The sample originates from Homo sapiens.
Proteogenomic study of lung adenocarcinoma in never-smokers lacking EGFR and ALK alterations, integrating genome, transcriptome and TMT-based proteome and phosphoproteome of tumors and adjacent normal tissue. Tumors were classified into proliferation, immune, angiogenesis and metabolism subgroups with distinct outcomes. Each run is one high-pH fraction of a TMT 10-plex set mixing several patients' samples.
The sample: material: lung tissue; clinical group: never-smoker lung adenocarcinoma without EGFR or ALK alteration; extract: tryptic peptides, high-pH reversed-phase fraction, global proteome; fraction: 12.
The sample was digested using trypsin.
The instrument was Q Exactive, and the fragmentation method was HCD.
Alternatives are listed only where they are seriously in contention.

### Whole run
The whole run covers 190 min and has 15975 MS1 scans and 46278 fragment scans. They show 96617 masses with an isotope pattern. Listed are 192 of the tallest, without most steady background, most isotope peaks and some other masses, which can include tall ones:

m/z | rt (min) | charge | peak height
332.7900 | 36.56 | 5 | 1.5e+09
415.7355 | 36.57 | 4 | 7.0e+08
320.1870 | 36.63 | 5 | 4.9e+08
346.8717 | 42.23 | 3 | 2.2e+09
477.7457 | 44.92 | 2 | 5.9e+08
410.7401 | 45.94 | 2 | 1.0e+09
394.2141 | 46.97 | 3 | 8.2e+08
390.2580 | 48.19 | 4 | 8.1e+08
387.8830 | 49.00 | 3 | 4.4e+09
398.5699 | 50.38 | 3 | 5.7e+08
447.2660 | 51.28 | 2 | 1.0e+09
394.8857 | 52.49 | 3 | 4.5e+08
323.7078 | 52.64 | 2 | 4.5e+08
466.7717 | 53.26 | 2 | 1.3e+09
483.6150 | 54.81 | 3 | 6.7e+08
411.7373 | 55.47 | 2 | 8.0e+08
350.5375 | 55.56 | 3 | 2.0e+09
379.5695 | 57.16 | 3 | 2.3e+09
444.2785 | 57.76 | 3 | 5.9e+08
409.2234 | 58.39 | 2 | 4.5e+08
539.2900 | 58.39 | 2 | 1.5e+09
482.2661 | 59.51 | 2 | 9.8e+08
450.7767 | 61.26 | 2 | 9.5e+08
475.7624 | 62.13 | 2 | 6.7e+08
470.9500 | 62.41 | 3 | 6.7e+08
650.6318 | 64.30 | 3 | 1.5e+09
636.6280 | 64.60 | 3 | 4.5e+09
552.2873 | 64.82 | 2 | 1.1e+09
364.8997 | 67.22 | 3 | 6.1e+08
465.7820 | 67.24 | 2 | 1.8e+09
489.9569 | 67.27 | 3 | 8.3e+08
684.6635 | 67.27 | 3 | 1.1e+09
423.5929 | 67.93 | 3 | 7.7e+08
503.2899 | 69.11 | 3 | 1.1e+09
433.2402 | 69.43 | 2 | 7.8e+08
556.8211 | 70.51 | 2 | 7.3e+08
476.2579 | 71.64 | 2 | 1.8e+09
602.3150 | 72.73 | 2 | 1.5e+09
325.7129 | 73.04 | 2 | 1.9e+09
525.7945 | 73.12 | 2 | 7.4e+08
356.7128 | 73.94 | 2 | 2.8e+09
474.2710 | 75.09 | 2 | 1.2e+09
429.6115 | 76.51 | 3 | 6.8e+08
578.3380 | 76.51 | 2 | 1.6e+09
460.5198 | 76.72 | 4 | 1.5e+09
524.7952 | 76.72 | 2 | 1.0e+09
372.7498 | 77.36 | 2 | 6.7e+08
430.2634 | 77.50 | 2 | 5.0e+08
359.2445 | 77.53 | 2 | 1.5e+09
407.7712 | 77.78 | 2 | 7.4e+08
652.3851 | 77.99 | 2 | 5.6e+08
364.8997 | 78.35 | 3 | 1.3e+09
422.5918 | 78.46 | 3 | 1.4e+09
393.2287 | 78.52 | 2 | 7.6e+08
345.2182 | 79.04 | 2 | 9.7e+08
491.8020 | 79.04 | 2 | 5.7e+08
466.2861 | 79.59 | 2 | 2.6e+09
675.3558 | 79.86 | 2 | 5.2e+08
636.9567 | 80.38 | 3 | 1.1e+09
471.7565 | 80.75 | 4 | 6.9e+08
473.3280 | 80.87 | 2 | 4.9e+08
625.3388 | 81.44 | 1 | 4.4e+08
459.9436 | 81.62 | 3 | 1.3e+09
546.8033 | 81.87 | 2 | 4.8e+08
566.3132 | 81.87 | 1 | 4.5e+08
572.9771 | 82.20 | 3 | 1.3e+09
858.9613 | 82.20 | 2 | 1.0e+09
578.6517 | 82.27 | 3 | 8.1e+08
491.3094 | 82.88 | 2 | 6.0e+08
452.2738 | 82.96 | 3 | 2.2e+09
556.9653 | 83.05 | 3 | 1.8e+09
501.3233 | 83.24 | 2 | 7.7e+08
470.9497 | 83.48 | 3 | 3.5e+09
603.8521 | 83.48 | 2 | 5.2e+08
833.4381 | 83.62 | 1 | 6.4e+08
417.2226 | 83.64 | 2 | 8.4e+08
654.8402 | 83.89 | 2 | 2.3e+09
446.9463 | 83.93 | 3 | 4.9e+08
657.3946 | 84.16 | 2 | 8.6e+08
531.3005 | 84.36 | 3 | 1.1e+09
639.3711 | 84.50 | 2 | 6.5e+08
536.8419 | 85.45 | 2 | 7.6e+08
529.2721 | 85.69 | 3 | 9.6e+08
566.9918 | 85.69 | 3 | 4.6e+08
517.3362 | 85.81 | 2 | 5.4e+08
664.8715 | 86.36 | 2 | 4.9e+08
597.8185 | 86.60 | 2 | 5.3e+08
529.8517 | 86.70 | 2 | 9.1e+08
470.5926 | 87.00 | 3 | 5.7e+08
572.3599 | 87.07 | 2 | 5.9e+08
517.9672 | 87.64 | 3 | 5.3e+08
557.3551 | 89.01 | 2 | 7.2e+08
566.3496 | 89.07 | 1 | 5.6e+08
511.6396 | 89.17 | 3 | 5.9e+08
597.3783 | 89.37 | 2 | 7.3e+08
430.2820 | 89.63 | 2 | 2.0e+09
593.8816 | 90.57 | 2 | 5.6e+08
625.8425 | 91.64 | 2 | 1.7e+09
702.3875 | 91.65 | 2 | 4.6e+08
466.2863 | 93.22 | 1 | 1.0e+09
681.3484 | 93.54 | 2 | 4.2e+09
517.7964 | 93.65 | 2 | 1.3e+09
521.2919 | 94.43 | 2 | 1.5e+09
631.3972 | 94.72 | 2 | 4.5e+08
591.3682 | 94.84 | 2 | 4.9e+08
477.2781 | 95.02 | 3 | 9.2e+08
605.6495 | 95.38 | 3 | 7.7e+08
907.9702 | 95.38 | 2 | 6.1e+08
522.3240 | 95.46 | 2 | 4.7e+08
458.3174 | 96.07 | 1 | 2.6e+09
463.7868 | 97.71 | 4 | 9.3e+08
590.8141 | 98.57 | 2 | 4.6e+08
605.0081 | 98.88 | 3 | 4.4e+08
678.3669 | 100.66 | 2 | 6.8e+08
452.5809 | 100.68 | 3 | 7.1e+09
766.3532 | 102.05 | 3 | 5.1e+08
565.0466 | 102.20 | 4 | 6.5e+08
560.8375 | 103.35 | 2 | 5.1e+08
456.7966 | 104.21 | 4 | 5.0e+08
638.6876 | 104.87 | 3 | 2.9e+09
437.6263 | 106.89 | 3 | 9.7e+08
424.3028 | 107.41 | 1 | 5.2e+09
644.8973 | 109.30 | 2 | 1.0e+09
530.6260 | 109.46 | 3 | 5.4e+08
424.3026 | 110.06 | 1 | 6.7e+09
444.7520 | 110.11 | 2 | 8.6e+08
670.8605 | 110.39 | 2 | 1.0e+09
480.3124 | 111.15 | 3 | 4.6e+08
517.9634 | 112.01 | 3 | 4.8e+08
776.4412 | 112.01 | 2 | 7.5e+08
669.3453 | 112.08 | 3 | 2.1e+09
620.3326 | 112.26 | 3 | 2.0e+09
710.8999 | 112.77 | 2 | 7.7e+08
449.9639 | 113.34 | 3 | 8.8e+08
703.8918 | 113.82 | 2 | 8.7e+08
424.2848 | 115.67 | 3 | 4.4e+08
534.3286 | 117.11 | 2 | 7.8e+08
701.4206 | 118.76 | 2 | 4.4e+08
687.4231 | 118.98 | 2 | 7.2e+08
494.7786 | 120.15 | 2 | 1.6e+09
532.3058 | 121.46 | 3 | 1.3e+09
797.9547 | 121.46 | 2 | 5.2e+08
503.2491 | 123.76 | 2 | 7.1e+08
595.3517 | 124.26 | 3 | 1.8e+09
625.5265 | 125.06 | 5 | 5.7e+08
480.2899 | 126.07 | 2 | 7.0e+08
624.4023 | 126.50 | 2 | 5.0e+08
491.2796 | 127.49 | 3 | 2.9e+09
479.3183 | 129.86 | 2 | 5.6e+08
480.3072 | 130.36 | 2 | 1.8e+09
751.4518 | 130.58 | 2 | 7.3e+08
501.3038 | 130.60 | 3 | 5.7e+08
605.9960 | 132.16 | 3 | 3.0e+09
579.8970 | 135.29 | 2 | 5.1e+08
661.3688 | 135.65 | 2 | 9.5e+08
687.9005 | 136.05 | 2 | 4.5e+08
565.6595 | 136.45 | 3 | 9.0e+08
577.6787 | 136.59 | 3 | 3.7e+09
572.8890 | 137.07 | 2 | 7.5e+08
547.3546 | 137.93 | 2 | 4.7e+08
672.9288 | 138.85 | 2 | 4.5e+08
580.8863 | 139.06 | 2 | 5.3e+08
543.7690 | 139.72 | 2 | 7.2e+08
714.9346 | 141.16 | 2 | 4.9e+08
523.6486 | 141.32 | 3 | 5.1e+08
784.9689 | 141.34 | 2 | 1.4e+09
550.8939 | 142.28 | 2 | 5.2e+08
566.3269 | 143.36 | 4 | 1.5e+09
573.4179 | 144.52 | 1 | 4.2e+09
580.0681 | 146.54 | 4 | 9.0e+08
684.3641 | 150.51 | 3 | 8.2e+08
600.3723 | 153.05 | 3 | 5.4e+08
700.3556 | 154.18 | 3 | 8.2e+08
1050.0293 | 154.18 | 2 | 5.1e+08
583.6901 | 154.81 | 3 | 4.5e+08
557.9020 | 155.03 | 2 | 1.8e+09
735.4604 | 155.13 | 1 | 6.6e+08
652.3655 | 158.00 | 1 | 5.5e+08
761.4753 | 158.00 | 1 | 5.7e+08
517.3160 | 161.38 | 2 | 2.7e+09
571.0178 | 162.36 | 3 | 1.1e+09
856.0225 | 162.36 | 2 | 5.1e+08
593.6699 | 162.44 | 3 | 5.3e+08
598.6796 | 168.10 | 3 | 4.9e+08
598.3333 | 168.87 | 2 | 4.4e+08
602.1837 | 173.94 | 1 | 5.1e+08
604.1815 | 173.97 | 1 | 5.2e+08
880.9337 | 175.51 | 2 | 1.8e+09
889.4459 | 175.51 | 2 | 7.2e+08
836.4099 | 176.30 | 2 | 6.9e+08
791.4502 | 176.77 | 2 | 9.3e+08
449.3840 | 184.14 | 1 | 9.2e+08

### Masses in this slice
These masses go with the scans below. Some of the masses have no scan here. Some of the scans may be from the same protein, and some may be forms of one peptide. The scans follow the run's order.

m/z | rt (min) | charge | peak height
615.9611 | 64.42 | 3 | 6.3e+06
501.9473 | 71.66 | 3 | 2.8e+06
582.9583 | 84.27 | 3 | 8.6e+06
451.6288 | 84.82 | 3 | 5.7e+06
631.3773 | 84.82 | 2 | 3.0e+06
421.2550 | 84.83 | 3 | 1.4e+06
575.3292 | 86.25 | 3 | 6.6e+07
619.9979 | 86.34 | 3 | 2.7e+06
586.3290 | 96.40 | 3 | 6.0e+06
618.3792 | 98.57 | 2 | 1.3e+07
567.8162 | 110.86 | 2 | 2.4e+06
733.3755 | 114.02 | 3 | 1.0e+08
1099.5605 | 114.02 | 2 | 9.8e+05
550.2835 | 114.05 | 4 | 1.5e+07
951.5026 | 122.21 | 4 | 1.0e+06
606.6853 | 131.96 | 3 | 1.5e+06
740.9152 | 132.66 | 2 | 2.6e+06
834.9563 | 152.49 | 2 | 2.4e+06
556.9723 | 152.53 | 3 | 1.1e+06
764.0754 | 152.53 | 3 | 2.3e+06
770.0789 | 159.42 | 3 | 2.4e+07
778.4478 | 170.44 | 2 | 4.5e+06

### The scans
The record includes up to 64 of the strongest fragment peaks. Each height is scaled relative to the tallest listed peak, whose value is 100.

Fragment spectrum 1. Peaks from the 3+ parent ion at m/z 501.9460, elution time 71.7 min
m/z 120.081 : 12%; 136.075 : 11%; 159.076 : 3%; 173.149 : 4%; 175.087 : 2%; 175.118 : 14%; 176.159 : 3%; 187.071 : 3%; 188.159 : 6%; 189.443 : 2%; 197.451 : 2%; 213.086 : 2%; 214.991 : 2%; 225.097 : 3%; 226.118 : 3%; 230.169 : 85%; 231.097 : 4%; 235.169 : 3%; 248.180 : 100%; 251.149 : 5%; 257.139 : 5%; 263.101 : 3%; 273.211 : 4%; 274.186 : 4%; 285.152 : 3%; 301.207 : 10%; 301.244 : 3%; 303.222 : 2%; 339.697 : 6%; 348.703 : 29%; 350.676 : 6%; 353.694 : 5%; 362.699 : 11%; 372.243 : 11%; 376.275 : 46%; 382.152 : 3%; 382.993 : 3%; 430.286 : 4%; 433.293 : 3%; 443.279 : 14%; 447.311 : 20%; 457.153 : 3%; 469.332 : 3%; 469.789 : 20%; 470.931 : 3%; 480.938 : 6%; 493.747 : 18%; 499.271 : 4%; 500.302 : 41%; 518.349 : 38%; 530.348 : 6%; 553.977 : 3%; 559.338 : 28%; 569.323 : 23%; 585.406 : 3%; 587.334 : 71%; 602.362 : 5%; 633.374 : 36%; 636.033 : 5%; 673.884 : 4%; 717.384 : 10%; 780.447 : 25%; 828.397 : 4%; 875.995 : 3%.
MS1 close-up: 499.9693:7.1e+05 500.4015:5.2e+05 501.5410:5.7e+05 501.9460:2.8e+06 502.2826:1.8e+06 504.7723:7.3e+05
Best hit: (+229.16)-AAAGSHFDAAK(+229.16)
Estimated probability: 0.90
What each peak is: cleaved tag (230.169), b5 (587.334), y1 (376.275), b4 (500.302), y3 (518.349), y4 (633.374), a5 (559.338), y5 (780.447), b5-H2O (569.323), y2 (447.311), b8^2 (493.747), b3 (443.279), immonium F (120.081), b2 (372.243), b6^2 (362.699), b1 (301.207), b6-H2O^2 (353.694), a1 (273.211), y2-NH3 (430.286), internal FD (263.101), internal SH (225.097), internal DA (187.071), internal DA-CO (159.076)

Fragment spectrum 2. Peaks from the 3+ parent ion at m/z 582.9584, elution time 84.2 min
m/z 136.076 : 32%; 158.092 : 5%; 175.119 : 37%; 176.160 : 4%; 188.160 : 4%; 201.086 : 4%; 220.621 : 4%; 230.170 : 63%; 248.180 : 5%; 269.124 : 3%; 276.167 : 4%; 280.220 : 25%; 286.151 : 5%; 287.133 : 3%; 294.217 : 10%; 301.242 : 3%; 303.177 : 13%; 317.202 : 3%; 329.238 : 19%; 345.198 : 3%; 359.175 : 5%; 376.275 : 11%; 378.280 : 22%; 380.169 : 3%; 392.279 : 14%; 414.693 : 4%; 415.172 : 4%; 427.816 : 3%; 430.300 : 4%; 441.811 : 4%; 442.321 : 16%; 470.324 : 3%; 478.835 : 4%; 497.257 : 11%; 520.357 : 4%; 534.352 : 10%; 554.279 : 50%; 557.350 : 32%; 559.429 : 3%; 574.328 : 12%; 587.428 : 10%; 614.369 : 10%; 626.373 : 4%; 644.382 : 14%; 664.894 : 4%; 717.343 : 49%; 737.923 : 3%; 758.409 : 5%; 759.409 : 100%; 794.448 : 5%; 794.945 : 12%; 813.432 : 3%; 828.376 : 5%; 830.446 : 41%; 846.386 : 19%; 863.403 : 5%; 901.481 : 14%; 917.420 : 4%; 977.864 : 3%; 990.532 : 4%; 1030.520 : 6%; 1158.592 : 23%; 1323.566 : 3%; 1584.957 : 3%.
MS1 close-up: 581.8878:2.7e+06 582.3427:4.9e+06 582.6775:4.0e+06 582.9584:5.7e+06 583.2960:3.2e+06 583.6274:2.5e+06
Best hit: (+229.16)-VLDSDAAEYGGHQR
Estimated probability: 0.99
What each peak is: b5 (759.409), cleaved tag (230.170), y5 (554.279), y6 (717.343), b6 (830.446), y1 (175.119), b3 (557.350), immonium Y (136.076), y7 (846.386), b1 (329.238), b2 (442.321), b4 (644.382), b7 (901.481), y2 (303.177), y4 (497.257), b8 (1030.520), y2-NH3 (286.151), y6^2 (359.175), y7-H2O (828.376), y1-NH3 (158.092), y3^2 (220.621), y8 (917.420), internal YGGH (415.172), y7-H2O^2 (414.693), b4-H2O (626.373), internal AE (201.086), a1 (301.242), internal GGHQ (380.169)

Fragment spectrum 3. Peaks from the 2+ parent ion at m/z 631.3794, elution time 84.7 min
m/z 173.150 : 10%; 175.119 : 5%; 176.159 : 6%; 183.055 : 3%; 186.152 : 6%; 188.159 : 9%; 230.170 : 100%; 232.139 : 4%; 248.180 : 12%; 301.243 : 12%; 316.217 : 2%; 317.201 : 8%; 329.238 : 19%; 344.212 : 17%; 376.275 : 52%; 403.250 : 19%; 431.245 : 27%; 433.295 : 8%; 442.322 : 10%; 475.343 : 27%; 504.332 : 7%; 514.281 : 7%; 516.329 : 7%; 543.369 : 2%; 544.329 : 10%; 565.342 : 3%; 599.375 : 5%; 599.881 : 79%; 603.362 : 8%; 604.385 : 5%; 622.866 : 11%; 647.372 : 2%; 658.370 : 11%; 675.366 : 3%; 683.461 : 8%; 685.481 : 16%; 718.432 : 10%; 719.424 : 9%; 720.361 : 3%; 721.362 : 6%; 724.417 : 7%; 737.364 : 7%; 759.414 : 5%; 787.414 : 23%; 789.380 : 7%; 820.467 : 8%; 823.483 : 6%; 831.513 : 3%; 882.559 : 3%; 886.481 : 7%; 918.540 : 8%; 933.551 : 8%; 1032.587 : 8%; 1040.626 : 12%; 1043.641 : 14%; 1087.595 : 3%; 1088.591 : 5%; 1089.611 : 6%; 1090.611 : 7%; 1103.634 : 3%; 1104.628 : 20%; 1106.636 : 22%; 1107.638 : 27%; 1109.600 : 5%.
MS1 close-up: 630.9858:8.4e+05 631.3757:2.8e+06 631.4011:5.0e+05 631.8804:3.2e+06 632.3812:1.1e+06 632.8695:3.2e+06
Best hit: (+229.16)-NSLNEVK(+229.16)
Estimated probability: 0.99
What each peak is: cleaved tag (230.170), y1 (376.275), y2 (475.343), b2 (431.245), b5 (787.414), a2 (403.250), b1 (344.212), p-NH3^2 (622.866), b4 (658.370), b3 (544.329), y4 (718.432), y6 (918.540), b6 (886.481), a3 (516.329), y3 (604.385), a5 (759.414), y5 (831.513), a1 (316.217)
Probably mixed in: (+229.16)-VITSQAGK(+229.16) (2+, m/z 631.40): y2 (433.295), b2 (442.322), y3 (504.332), b3 (543.369), y5 (719.424), y6 (820.467), y7 (933.551)

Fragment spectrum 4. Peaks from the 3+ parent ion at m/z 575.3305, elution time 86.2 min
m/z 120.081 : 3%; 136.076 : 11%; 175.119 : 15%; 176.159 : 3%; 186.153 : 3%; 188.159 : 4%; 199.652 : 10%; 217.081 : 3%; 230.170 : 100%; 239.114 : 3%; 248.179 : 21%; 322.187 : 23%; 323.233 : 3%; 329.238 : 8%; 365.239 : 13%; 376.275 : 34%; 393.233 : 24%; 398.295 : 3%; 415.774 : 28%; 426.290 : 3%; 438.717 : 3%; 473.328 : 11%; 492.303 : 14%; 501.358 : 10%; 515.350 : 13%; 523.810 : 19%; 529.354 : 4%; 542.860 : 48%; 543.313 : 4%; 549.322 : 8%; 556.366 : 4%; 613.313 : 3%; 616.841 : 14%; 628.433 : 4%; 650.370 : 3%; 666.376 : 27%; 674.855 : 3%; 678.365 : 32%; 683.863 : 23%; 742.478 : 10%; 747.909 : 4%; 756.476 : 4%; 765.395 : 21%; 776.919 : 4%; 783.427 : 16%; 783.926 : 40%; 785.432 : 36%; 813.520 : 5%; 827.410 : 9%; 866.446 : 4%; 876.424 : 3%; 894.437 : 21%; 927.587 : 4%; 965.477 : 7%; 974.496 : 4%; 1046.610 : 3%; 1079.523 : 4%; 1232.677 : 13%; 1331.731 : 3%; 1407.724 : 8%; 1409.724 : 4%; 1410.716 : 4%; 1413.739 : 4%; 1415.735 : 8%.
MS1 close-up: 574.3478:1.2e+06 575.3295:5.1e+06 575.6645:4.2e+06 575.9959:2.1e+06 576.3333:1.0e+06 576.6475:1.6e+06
Best hit: (+229.16)-YVGESEANIRK(+229.16)
Estimated probability: 0.99
What each peak is: cleaved tag (230.170), y1 (376.275), b4 (678.365), y5^2 (415.774), y10^2 (666.376), b1 (393.233), b5 (765.395), b6 (894.437), y7^2 (523.810), y9^2 (616.841), b2 (492.303), a1 (365.239), y9 (1232.677), y2-NH3 (515.350), immonium Y (136.076), y4-NH3 (742.478), b3 (549.322), b7 (965.477), y5-NH3 (813.520), y3-NH3 (628.433), b8 (1079.523), a6 (866.446), internal ES (217.081), y7 (1046.610), y3^2 (323.233), a4 (650.370), b6-H2O (876.424), b10^2 (674.855)

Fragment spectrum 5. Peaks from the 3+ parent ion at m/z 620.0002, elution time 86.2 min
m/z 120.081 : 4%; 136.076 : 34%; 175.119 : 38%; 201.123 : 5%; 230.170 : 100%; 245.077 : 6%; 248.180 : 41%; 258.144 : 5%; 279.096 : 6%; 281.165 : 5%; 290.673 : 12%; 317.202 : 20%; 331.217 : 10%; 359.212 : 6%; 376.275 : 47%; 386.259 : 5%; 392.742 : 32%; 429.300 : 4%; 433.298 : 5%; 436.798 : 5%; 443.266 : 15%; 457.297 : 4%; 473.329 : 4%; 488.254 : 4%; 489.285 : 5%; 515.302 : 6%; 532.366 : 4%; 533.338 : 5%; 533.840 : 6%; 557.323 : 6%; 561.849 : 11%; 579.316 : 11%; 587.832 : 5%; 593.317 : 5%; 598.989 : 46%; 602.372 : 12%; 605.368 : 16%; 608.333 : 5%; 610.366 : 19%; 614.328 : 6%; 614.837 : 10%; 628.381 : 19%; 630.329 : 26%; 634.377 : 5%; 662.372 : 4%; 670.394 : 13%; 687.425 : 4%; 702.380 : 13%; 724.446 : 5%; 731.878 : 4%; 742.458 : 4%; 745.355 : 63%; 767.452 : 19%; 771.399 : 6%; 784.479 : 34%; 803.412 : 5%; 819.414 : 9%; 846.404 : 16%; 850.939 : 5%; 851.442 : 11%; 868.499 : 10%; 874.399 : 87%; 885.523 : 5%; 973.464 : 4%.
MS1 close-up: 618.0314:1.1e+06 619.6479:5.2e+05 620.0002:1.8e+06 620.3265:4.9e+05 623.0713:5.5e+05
Best hit: (+229.16)-SPTDDEVTPSAVVRR
Estimated probability: 0.99
What each peak is: cleaved tag (230.170), b6 (874.399), b5 (745.355), y1 (175.119), y7 (784.479), y7^2 (392.742), b4 (630.329), b1 (317.202), y7-NH3 (767.452), internal PSAVVR (610.366), a6 (846.404), y8^2 (443.266), y6-NH3 (670.394), y2 (331.217), y8-NH3 (868.499), y11^2 (614.837), internal DE (245.077), y14^2 (771.399), b3 (515.302), y10^2 (557.323), p-NH3^3 (614.328), a2 (386.259), internal SAV (258.144), internal VT (201.123), y8 (885.523), y6 (687.425), b7 (973.464)

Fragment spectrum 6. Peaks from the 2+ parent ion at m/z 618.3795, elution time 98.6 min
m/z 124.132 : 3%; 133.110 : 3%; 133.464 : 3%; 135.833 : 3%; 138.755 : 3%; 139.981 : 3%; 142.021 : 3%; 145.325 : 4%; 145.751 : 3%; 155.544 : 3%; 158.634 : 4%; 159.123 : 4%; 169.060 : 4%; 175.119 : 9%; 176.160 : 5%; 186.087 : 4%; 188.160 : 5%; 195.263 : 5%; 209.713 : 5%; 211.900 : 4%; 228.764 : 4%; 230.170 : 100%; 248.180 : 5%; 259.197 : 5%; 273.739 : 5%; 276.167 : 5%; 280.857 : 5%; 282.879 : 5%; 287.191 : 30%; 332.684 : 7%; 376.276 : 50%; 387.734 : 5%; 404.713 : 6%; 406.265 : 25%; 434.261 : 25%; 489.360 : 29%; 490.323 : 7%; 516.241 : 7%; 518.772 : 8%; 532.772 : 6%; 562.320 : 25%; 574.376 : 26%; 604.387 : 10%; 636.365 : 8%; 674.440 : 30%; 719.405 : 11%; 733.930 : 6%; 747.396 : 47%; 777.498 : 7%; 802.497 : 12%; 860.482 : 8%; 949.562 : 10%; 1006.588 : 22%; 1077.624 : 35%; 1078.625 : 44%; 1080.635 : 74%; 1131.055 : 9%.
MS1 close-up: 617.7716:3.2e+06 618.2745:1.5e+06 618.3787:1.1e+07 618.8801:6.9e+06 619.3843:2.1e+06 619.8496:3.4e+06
Best hit: (+229.16)-GFQGQLK(+229.16)
Estimated probability: 0.95
What each peak is: cleaved tag (230.170), y1 (376.276), b5 (747.396), b1 (287.191), y4 (674.440), y2 (489.360), b3 (562.320), b2 (434.261), a2 (406.265), y5 (802.497), a5 (719.405), y6 (949.562), b6 (860.482), a1 (259.197)

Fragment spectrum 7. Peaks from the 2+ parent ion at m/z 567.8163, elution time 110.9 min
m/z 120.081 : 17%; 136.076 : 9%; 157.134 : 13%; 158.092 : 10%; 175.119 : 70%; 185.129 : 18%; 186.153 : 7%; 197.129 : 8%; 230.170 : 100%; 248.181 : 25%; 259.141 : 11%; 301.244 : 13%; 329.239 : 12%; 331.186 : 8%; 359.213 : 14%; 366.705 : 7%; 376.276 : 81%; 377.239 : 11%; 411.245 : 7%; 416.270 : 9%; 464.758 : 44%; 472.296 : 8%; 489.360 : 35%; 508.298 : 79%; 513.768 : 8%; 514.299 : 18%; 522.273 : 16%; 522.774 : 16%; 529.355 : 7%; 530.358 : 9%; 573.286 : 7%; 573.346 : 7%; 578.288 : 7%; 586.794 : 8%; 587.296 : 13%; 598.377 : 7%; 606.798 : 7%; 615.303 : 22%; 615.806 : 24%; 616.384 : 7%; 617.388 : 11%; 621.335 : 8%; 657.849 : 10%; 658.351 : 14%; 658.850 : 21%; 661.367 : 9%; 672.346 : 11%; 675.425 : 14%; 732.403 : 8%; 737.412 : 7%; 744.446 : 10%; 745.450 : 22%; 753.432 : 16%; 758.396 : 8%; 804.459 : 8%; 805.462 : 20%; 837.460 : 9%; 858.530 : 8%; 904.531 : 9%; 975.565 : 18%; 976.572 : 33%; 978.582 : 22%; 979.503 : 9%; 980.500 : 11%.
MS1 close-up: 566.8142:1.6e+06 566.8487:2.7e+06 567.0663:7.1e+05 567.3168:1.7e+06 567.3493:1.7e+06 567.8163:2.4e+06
Best hit: (+229.16)-FHFAIDR
Estimated probability: 0.90
What each peak is: cleaved tag (230.170), y1 (175.119), b2 (514.299), immonium F (120.081), b1 (377.239), y1-NH3 (158.092), b3 (661.367), b4 (732.403), y6 (758.396), y5 (621.335), b4^2 (366.705)
Probably mixed in: (+229.16)-VSISQLTR (2+, m/z 566.85): b2 (416.270), b3 (529.355), b4 (616.384), b5 (744.446), y7 (804.459)

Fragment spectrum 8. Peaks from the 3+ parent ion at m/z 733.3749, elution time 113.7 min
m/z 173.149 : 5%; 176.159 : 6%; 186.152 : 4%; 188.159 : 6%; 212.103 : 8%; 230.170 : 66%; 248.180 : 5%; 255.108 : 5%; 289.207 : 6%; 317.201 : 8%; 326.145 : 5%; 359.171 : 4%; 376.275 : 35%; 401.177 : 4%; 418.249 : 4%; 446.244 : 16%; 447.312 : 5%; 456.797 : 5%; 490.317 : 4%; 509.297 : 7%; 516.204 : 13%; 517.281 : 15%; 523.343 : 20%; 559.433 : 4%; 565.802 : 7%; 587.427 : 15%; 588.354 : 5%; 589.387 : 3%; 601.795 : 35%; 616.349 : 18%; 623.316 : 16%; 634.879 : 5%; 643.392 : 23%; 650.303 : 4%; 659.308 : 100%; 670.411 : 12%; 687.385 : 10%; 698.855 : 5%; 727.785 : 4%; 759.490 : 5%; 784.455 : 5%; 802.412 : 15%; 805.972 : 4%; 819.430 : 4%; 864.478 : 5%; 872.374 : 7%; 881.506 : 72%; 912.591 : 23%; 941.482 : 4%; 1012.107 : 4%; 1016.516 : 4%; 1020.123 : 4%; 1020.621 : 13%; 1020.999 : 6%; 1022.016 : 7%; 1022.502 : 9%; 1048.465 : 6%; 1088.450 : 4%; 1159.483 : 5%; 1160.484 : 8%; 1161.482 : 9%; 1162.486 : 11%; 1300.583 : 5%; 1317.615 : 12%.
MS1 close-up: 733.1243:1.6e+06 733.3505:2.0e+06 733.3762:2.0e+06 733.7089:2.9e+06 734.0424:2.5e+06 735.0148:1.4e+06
Best hit: (+229.16)-SEAVADREDDPNFFK(+229.16)
Estimated probability: 0.99
What each peak is: b10^2 (659.308), y5 (881.506), cleaved tag (230.170), y1 (376.275), b9^2 (601.795), y2 (523.343), b4 (616.349), b2 (446.244), b3 (517.281), b6 (802.412), internal DRED (516.204), b10 (1317.615), y3 (670.411), b5 (687.385), b1 (317.201), internal PN (212.103), a1 (289.207), y9^2 (698.855), b10-NH3 (1300.583), y4 (784.455), y5-NH3 (864.478), a4 (588.354), a2 (418.249), b10-H2O^2 (650.303), internal DRE (401.177), b7-NH3 (941.482), internal PNF (359.171)

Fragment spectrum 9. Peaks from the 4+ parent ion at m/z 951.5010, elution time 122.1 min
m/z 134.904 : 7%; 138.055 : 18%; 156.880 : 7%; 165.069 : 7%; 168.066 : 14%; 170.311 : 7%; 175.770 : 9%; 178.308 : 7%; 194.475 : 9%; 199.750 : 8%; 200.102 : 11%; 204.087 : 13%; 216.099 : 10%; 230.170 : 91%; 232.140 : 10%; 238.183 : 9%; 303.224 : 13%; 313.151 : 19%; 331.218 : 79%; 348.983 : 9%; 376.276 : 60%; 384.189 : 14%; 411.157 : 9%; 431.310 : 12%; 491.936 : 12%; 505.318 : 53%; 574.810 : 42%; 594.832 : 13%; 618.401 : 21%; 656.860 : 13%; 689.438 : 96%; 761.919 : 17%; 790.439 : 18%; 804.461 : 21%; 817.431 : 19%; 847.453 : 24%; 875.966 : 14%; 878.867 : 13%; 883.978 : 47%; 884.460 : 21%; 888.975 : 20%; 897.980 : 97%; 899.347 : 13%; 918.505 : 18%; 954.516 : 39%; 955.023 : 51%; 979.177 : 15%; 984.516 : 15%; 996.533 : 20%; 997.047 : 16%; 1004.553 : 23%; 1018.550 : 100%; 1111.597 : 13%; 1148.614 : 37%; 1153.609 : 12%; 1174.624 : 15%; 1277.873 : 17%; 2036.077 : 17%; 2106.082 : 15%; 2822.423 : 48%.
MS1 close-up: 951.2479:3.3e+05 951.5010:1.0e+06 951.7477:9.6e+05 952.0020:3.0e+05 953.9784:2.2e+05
Best hit: (+229.16)-TPSSSQPERLPIGNTIQPSQAATFM(+15.99)NDAIEK(+229.16)
Estimated probability: 0.99
What each peak is: b17^2 (1018.550), b15^2 (897.980), y4 (689.438), cleaved tag (230.170), b1 (331.218), y1 (376.276), y2 (505.318), b16^2 isotope (955.023), b16^2 (954.516), y8-CH4SO (1148.614), b14^2 (847.453), y3 (618.401), y5 (804.461), b15-H2O^2 (888.975), internal SQP (313.151), b6 (817.431), y6 (918.505), b13^2 (790.439), b12^2 (761.919), b17 (2036.077), b20^2 (1174.624), internal PSQA (384.189), a1 (303.224), b10^2 (656.860), internal QA (200.102), internal SQ (216.099)

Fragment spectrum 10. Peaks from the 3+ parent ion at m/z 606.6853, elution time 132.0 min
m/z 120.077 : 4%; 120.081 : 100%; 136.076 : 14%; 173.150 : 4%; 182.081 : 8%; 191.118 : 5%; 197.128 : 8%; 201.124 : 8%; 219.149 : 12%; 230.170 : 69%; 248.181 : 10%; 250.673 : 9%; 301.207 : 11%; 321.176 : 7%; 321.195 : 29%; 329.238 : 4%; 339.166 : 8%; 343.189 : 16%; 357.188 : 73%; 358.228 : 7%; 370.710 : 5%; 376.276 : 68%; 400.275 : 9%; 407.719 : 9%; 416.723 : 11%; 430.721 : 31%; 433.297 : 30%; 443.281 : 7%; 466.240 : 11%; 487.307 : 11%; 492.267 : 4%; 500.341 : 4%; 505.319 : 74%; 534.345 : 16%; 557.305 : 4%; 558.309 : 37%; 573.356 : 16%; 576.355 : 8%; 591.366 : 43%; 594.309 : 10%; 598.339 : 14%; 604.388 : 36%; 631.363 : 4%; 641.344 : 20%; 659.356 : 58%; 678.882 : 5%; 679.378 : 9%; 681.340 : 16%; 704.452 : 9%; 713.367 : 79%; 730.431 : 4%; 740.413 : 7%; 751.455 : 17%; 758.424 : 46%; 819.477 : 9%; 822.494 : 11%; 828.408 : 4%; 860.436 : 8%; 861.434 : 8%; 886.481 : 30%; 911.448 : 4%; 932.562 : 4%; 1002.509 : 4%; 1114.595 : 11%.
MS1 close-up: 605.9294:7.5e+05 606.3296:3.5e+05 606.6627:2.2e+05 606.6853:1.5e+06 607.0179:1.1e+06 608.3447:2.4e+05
Best hit: (+229.16)-VNDTVQIDLGTGK(+229.16)
Estimated probability: 0.99
What each peak is: cleaved tag (230.170), y1 (376.276), b4 (659.356), b5 (758.424), y4 (591.366), b3 (558.309), y2 (433.297), b6 (886.481), b4-H2O (641.344), y4-H2O (573.356), y3 (534.345), b8 (1114.595), y6 (819.477), y5 (704.452), y11-H2O^2 (679.378), b5-H2O (740.413), b2 (443.281), b1 (329.238), a5 (730.431), a4 (631.363), y7 (932.562)

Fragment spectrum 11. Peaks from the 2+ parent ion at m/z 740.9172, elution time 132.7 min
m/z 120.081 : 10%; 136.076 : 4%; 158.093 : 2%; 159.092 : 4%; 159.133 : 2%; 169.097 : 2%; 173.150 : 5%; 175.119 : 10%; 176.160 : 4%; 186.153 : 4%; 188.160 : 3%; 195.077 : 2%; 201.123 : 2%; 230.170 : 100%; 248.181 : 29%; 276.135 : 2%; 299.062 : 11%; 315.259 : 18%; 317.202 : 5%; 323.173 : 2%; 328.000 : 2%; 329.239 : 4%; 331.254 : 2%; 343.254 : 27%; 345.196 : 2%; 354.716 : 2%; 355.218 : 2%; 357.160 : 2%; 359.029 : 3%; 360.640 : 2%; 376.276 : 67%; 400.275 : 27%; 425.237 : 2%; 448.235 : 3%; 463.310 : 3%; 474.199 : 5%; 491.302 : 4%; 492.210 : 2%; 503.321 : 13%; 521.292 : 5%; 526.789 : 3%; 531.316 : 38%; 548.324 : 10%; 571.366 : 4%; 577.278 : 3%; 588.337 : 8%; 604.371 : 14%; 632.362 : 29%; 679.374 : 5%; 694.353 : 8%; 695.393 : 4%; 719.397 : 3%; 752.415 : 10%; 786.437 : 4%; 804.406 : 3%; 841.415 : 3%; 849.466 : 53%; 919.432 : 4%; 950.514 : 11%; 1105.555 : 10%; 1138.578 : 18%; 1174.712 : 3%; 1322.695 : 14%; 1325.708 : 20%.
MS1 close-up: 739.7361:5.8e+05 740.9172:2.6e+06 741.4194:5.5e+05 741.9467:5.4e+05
Best hit: (+229.16)-LGMTPGFGDK(+229.16)
Estimated probability: 0.99
What each peak is: cleaved tag (230.170), y1 (376.276), y6 (849.466), b3 (531.316), b4 (632.362), b2 (400.275), b1 (343.254), a1 (315.259), y9 (1138.578), a4 (604.371), a3 (503.321), y7 (950.514), y3 (548.324), y5 (752.415), b9 (1105.555), immonium F (120.081), internal PGFGD (474.199), b6 (786.437), y4 (695.393), y2 (491.302), y6^2 (425.237)

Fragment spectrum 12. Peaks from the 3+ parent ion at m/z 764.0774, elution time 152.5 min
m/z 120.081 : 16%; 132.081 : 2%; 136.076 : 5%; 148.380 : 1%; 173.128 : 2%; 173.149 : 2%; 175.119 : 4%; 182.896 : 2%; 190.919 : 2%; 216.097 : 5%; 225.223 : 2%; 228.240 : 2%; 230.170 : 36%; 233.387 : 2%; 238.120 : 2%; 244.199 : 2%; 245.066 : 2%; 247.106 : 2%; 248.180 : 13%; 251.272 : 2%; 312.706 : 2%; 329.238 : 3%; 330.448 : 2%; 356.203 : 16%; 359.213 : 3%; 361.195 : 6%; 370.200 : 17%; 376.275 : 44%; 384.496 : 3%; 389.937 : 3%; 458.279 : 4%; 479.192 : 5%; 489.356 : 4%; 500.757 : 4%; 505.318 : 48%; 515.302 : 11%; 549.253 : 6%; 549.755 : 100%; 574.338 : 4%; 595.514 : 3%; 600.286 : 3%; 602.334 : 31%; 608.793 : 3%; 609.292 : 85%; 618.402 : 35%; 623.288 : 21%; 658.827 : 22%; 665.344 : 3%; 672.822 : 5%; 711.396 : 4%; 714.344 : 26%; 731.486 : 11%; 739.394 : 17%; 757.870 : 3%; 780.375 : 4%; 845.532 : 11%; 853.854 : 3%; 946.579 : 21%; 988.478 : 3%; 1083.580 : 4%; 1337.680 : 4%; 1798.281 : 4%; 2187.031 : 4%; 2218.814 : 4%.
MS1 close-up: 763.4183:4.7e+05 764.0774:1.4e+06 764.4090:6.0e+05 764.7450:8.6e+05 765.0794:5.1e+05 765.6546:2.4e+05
Best hit: (+229.16)-EVGSHFD(-18.01)DFVTNLIEK(+229.16)
Estimated probability: 0.45
Alternative assignments: (+229.16)-EVGSHFDD(-18.01)FVTNLIEK(+229.16) (confidence 0.45)
Same sequence; the site is what is uncertain.
What each peak is, taking the likeliest candidate: b8^2 (549.755), y2 (505.318), y1 (376.275), cleaved tag (230.170), y3 (618.402), b4 (602.334), b11-H2O^2 (714.344), b9^2 (623.288), y6 (946.579), b5 (739.394), b5^2 (370.200), immonium F (120.081), y4 (731.486), b3 (515.302), y5 (845.532), b5-H2O^2 (361.195), internal TN (216.097), b10^2 (672.822), b12^2 (780.375), a5 (711.396), a4 (574.338), b2 (458.279), b1 (359.213)

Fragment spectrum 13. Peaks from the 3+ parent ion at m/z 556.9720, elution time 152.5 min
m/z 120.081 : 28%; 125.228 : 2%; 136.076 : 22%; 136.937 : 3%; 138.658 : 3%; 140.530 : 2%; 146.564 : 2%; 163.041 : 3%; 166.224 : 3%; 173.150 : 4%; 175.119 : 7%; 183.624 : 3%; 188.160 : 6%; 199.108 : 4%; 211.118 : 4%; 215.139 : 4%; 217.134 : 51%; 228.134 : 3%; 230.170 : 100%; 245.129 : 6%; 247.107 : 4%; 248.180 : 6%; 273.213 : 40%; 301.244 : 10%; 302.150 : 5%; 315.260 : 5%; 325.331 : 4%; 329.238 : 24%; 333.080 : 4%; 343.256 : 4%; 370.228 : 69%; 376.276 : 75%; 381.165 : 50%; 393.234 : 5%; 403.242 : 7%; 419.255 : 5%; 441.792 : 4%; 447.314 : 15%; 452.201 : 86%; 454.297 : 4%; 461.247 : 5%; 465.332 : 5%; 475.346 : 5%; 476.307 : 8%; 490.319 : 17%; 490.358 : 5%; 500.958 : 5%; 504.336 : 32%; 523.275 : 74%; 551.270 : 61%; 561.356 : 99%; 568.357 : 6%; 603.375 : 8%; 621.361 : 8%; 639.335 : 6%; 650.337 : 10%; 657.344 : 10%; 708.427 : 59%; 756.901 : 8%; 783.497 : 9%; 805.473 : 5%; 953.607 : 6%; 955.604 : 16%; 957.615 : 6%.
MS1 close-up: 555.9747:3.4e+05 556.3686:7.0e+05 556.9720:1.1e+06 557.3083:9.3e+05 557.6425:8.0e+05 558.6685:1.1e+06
Best hit: (+229.16)-C(+47.98)AVVDVPFGGAK(+229.16)
Estimated probability: 0.90
What each peak is: cleaved tag (230.170), y4 (561.356), b2 (452.201), y1 (376.276), a3 (523.275), b3 (551.270), y5 (708.427), internal PF-CO (217.134), b1 (381.165), y3 (504.336), immonium F (120.081), y2 (447.314), b4 (650.337), y6^2 (403.242), internal PF (245.129), internal PFG (302.150), y6 (805.473)

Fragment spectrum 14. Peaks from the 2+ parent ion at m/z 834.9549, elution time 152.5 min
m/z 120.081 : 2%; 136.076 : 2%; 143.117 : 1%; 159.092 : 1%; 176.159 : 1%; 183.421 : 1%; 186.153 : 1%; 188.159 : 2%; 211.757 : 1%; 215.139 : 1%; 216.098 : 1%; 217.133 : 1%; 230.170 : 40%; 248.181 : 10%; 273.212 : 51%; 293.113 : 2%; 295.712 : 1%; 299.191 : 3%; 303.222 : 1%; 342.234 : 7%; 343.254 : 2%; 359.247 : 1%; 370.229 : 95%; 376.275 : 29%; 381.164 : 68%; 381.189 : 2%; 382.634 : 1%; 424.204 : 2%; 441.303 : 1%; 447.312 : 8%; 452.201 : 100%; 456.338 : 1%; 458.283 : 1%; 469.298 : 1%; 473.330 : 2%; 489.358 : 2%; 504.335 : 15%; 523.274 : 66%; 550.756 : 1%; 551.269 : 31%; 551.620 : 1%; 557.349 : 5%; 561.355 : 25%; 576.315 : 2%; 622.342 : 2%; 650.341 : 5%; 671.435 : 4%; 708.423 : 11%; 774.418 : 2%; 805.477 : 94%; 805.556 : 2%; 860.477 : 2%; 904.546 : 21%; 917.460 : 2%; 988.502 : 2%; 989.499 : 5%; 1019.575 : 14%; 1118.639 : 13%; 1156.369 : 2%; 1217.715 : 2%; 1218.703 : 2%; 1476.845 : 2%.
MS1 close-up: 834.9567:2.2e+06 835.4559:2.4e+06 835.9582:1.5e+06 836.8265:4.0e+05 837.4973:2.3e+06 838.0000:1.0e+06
The same neutral mass as scan 13, in a different charge state and at about the same time. Recurring here: scan 13's b3, b4, y1, y2, y3, y4, y5 and y6.
Best hit: (+229.16)-C(+47.98)AVVDVPFGGAK(+229.16)
Estimated probability: 0.90
What each peak is: b2 (452.201), y6 (805.477), b1 (381.164), a3 (523.274), cleaved tag (230.170), b3 (551.269), y1 (376.275), y4 (561.355), y7 (904.546), y3 (504.335), y8 (1019.575), y9 (1118.639), y5 (708.423), y2 (447.312), b4 (650.341), y10 (1217.715), immonium F (120.081), a4 (622.342), a2 (424.204), y1-NH3 (359.247)

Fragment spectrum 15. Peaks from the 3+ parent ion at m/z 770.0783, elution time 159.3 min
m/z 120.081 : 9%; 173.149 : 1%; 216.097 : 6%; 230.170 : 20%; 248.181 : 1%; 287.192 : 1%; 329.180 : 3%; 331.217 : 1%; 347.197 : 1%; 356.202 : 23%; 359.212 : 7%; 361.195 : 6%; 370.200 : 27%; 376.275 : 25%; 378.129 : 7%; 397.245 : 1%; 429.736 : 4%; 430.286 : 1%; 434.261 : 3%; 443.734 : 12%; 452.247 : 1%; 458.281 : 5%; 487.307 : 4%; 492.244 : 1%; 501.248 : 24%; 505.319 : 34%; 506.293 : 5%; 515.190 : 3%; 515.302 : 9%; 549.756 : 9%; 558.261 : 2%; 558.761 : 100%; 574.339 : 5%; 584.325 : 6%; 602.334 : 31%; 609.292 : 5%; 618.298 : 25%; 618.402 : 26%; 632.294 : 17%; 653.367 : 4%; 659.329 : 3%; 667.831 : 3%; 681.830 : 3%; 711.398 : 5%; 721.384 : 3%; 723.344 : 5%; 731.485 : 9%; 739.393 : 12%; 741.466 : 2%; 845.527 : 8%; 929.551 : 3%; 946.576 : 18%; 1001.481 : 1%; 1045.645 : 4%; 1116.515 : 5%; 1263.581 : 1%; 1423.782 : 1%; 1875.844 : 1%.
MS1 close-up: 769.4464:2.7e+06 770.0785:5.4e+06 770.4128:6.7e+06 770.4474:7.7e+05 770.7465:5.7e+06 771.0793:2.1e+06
Best hit: (+229.16)-EVGSHFDDFVTNLIEK(+229.16)
Estimated probability: 0.99
What each peak is: b8^2 (558.761), y2 (505.319), b4 (602.334), b5^2 (370.200), y3 (618.402), y1 (376.275), b7^2 (501.248), cleaved tag (230.170), y6 (946.576), b9^2 (632.294), b5 (739.393), b6^2 (443.734), y4 (731.485), immonium F (120.081), b3 (515.302), b8-H2O^2 (549.756), y5 (845.527), b1 (359.212), internal FDD (378.129), b5-H2O^2 (361.195), b4-H2O (584.325), internal TN (216.097), a4 (574.339), b11-H2O^2 (723.344), a5 (711.398), b2 (458.281), b8 (1116.515), a3 (487.307), y7 (1045.645), b10^2 (681.830), b5-H2O (721.384), internal HFDD (515.190), y6-NH3 (929.551), internal TNL (329.180), a1 (331.217), b9 (1263.581), b7 (1001.481), b7-H2O^2 (492.244), a2 (430.286)

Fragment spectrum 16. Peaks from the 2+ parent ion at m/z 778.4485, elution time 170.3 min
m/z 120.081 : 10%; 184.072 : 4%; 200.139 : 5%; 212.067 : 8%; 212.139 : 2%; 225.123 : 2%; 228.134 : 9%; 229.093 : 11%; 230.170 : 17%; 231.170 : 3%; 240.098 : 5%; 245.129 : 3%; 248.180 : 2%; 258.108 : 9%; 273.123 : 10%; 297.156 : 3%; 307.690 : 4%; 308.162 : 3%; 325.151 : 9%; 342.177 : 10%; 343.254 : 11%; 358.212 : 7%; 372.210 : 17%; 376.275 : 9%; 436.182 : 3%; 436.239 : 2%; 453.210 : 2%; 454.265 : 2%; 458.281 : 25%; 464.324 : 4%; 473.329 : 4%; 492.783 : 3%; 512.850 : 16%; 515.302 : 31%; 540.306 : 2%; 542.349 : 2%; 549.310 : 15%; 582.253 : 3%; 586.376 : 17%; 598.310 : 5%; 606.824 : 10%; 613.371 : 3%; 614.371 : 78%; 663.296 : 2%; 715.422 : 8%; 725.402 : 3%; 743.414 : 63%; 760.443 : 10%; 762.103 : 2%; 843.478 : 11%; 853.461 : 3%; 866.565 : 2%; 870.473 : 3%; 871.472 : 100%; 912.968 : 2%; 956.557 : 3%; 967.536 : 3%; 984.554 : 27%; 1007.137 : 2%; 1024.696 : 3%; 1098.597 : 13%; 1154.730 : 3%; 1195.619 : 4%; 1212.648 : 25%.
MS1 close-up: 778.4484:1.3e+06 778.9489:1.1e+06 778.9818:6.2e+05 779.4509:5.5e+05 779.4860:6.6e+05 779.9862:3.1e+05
Best hit: (+229.16)-IDGVEQLNNILV
Estimated probability: 0.99
What each peak is: b6 (871.472), b4 (614.371), b5 (743.414), b3 (515.302), b7 (984.554), b2 (458.281), b9 (1212.648), cleaved tag (230.170), a4 (586.376), b8 (1098.597), a6 (843.478), b1 (343.254), internal NN (229.093), internal LNN (342.177), internal EQ (258.108), internal LN (228.134), a5 (715.422), internal LN-CO (200.139), internal EQ-H2O (240.098), b9-NH3 (1195.619), b7-NH3 (967.536), b6-H2O (853.461), a7 (956.557), b5-H2O (725.402), y2 (231.170)

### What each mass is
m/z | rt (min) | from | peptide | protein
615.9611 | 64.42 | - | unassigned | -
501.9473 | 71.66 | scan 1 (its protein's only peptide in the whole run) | (+229.16)-AAAGSHFDAAK(+229.16) | PPP1R35 (rests on one peptide)
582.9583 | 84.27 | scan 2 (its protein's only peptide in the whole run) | (+229.16)-VLDSDAAEYGGHQR | GBE1 (rests on one peptide)
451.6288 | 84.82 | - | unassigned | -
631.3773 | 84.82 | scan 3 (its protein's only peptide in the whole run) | (+229.16)-NSLNEVK(+229.16) | CMTR2 (rests on one peptide)
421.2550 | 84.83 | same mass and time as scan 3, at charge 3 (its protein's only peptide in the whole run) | (+229.16)-NSLNEVK(+229.16) | CMTR2 (rests on one peptide)
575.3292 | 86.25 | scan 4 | (+229.16)-YVGESEANIRK(+229.16) | NSF
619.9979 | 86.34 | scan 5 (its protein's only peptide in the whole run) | (+229.16)-SPTDDEVTPSAVVRR | PLEKHA6 (rests on one peptide)
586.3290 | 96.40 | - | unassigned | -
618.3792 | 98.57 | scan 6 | (+229.16)-GFQGQLK(+229.16) | OPLAH
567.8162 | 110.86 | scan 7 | (+229.16)-FHFAIDR | OPLAH
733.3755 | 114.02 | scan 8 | (+229.16)-SEAVADREDDPNFFK(+229.16) | GLUD1
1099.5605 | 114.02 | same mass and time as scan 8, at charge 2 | (+229.16)-SEAVADREDDPNFFK(+229.16) | GLUD1
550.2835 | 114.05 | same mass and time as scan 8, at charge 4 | (+229.16)-SEAVADREDDPNFFK(+229.16) | GLUD1
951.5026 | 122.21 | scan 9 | (+229.16)-TPSSSQPERLPIGNTIQPSQAATFM(+15.99)NDAIEK(+229.16) | PRPF3
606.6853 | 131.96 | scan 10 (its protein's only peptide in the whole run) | (+229.16)-VNDTVQIDLGTGK(+229.16) | RPS4Y2 (or a close relative) (rests on one peptide)
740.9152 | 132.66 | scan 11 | (+229.16)-LGMTPGFGDK(+229.16) | GLUD1
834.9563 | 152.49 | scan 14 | (+229.16)-C(+47.98)AVVDVPFGGAK(+229.16) | GLUD1 (or a close relative)
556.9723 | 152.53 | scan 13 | (+229.16)-C(+47.98)AVVDVPFGGAK(+229.16) | GLUD1 (or a close relative)
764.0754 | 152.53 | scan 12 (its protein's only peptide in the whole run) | (+229.16)-EVGSHFD(-18.01)DFVTNLIEK(+229.16) (site uncertain) | SOAT1 (rests on one peptide)
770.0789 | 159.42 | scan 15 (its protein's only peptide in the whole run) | (+229.16)-EVGSHFDDFVTNLIEK(+229.16) | SOAT1 (rests on one peptide)
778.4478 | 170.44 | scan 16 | (+229.16)-IDGVEQLNNILV | NSF

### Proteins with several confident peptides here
- Scans 4 and 16: 2 peptides of Vesicle-fusing ATPase (NSF, P46459). These scans cover residues 294-304 and 358-369 of its 744 residues.
- Scans 6 and 7: 2 peptides of 5-oxoprolinase (OPLAH, O14841). These scans cover residues 8-14 and 255-261 of its 1288 residues.
- Scans 8, 11, 13 and 14: 3 peptides of Glutamate dehydrogenase 1, mitochondrial (GLUD1, P00367). These scans cover residues 54-68, 172-183 and 293-302 of its 558 residues. 1 of the peptides could also come from a close relative.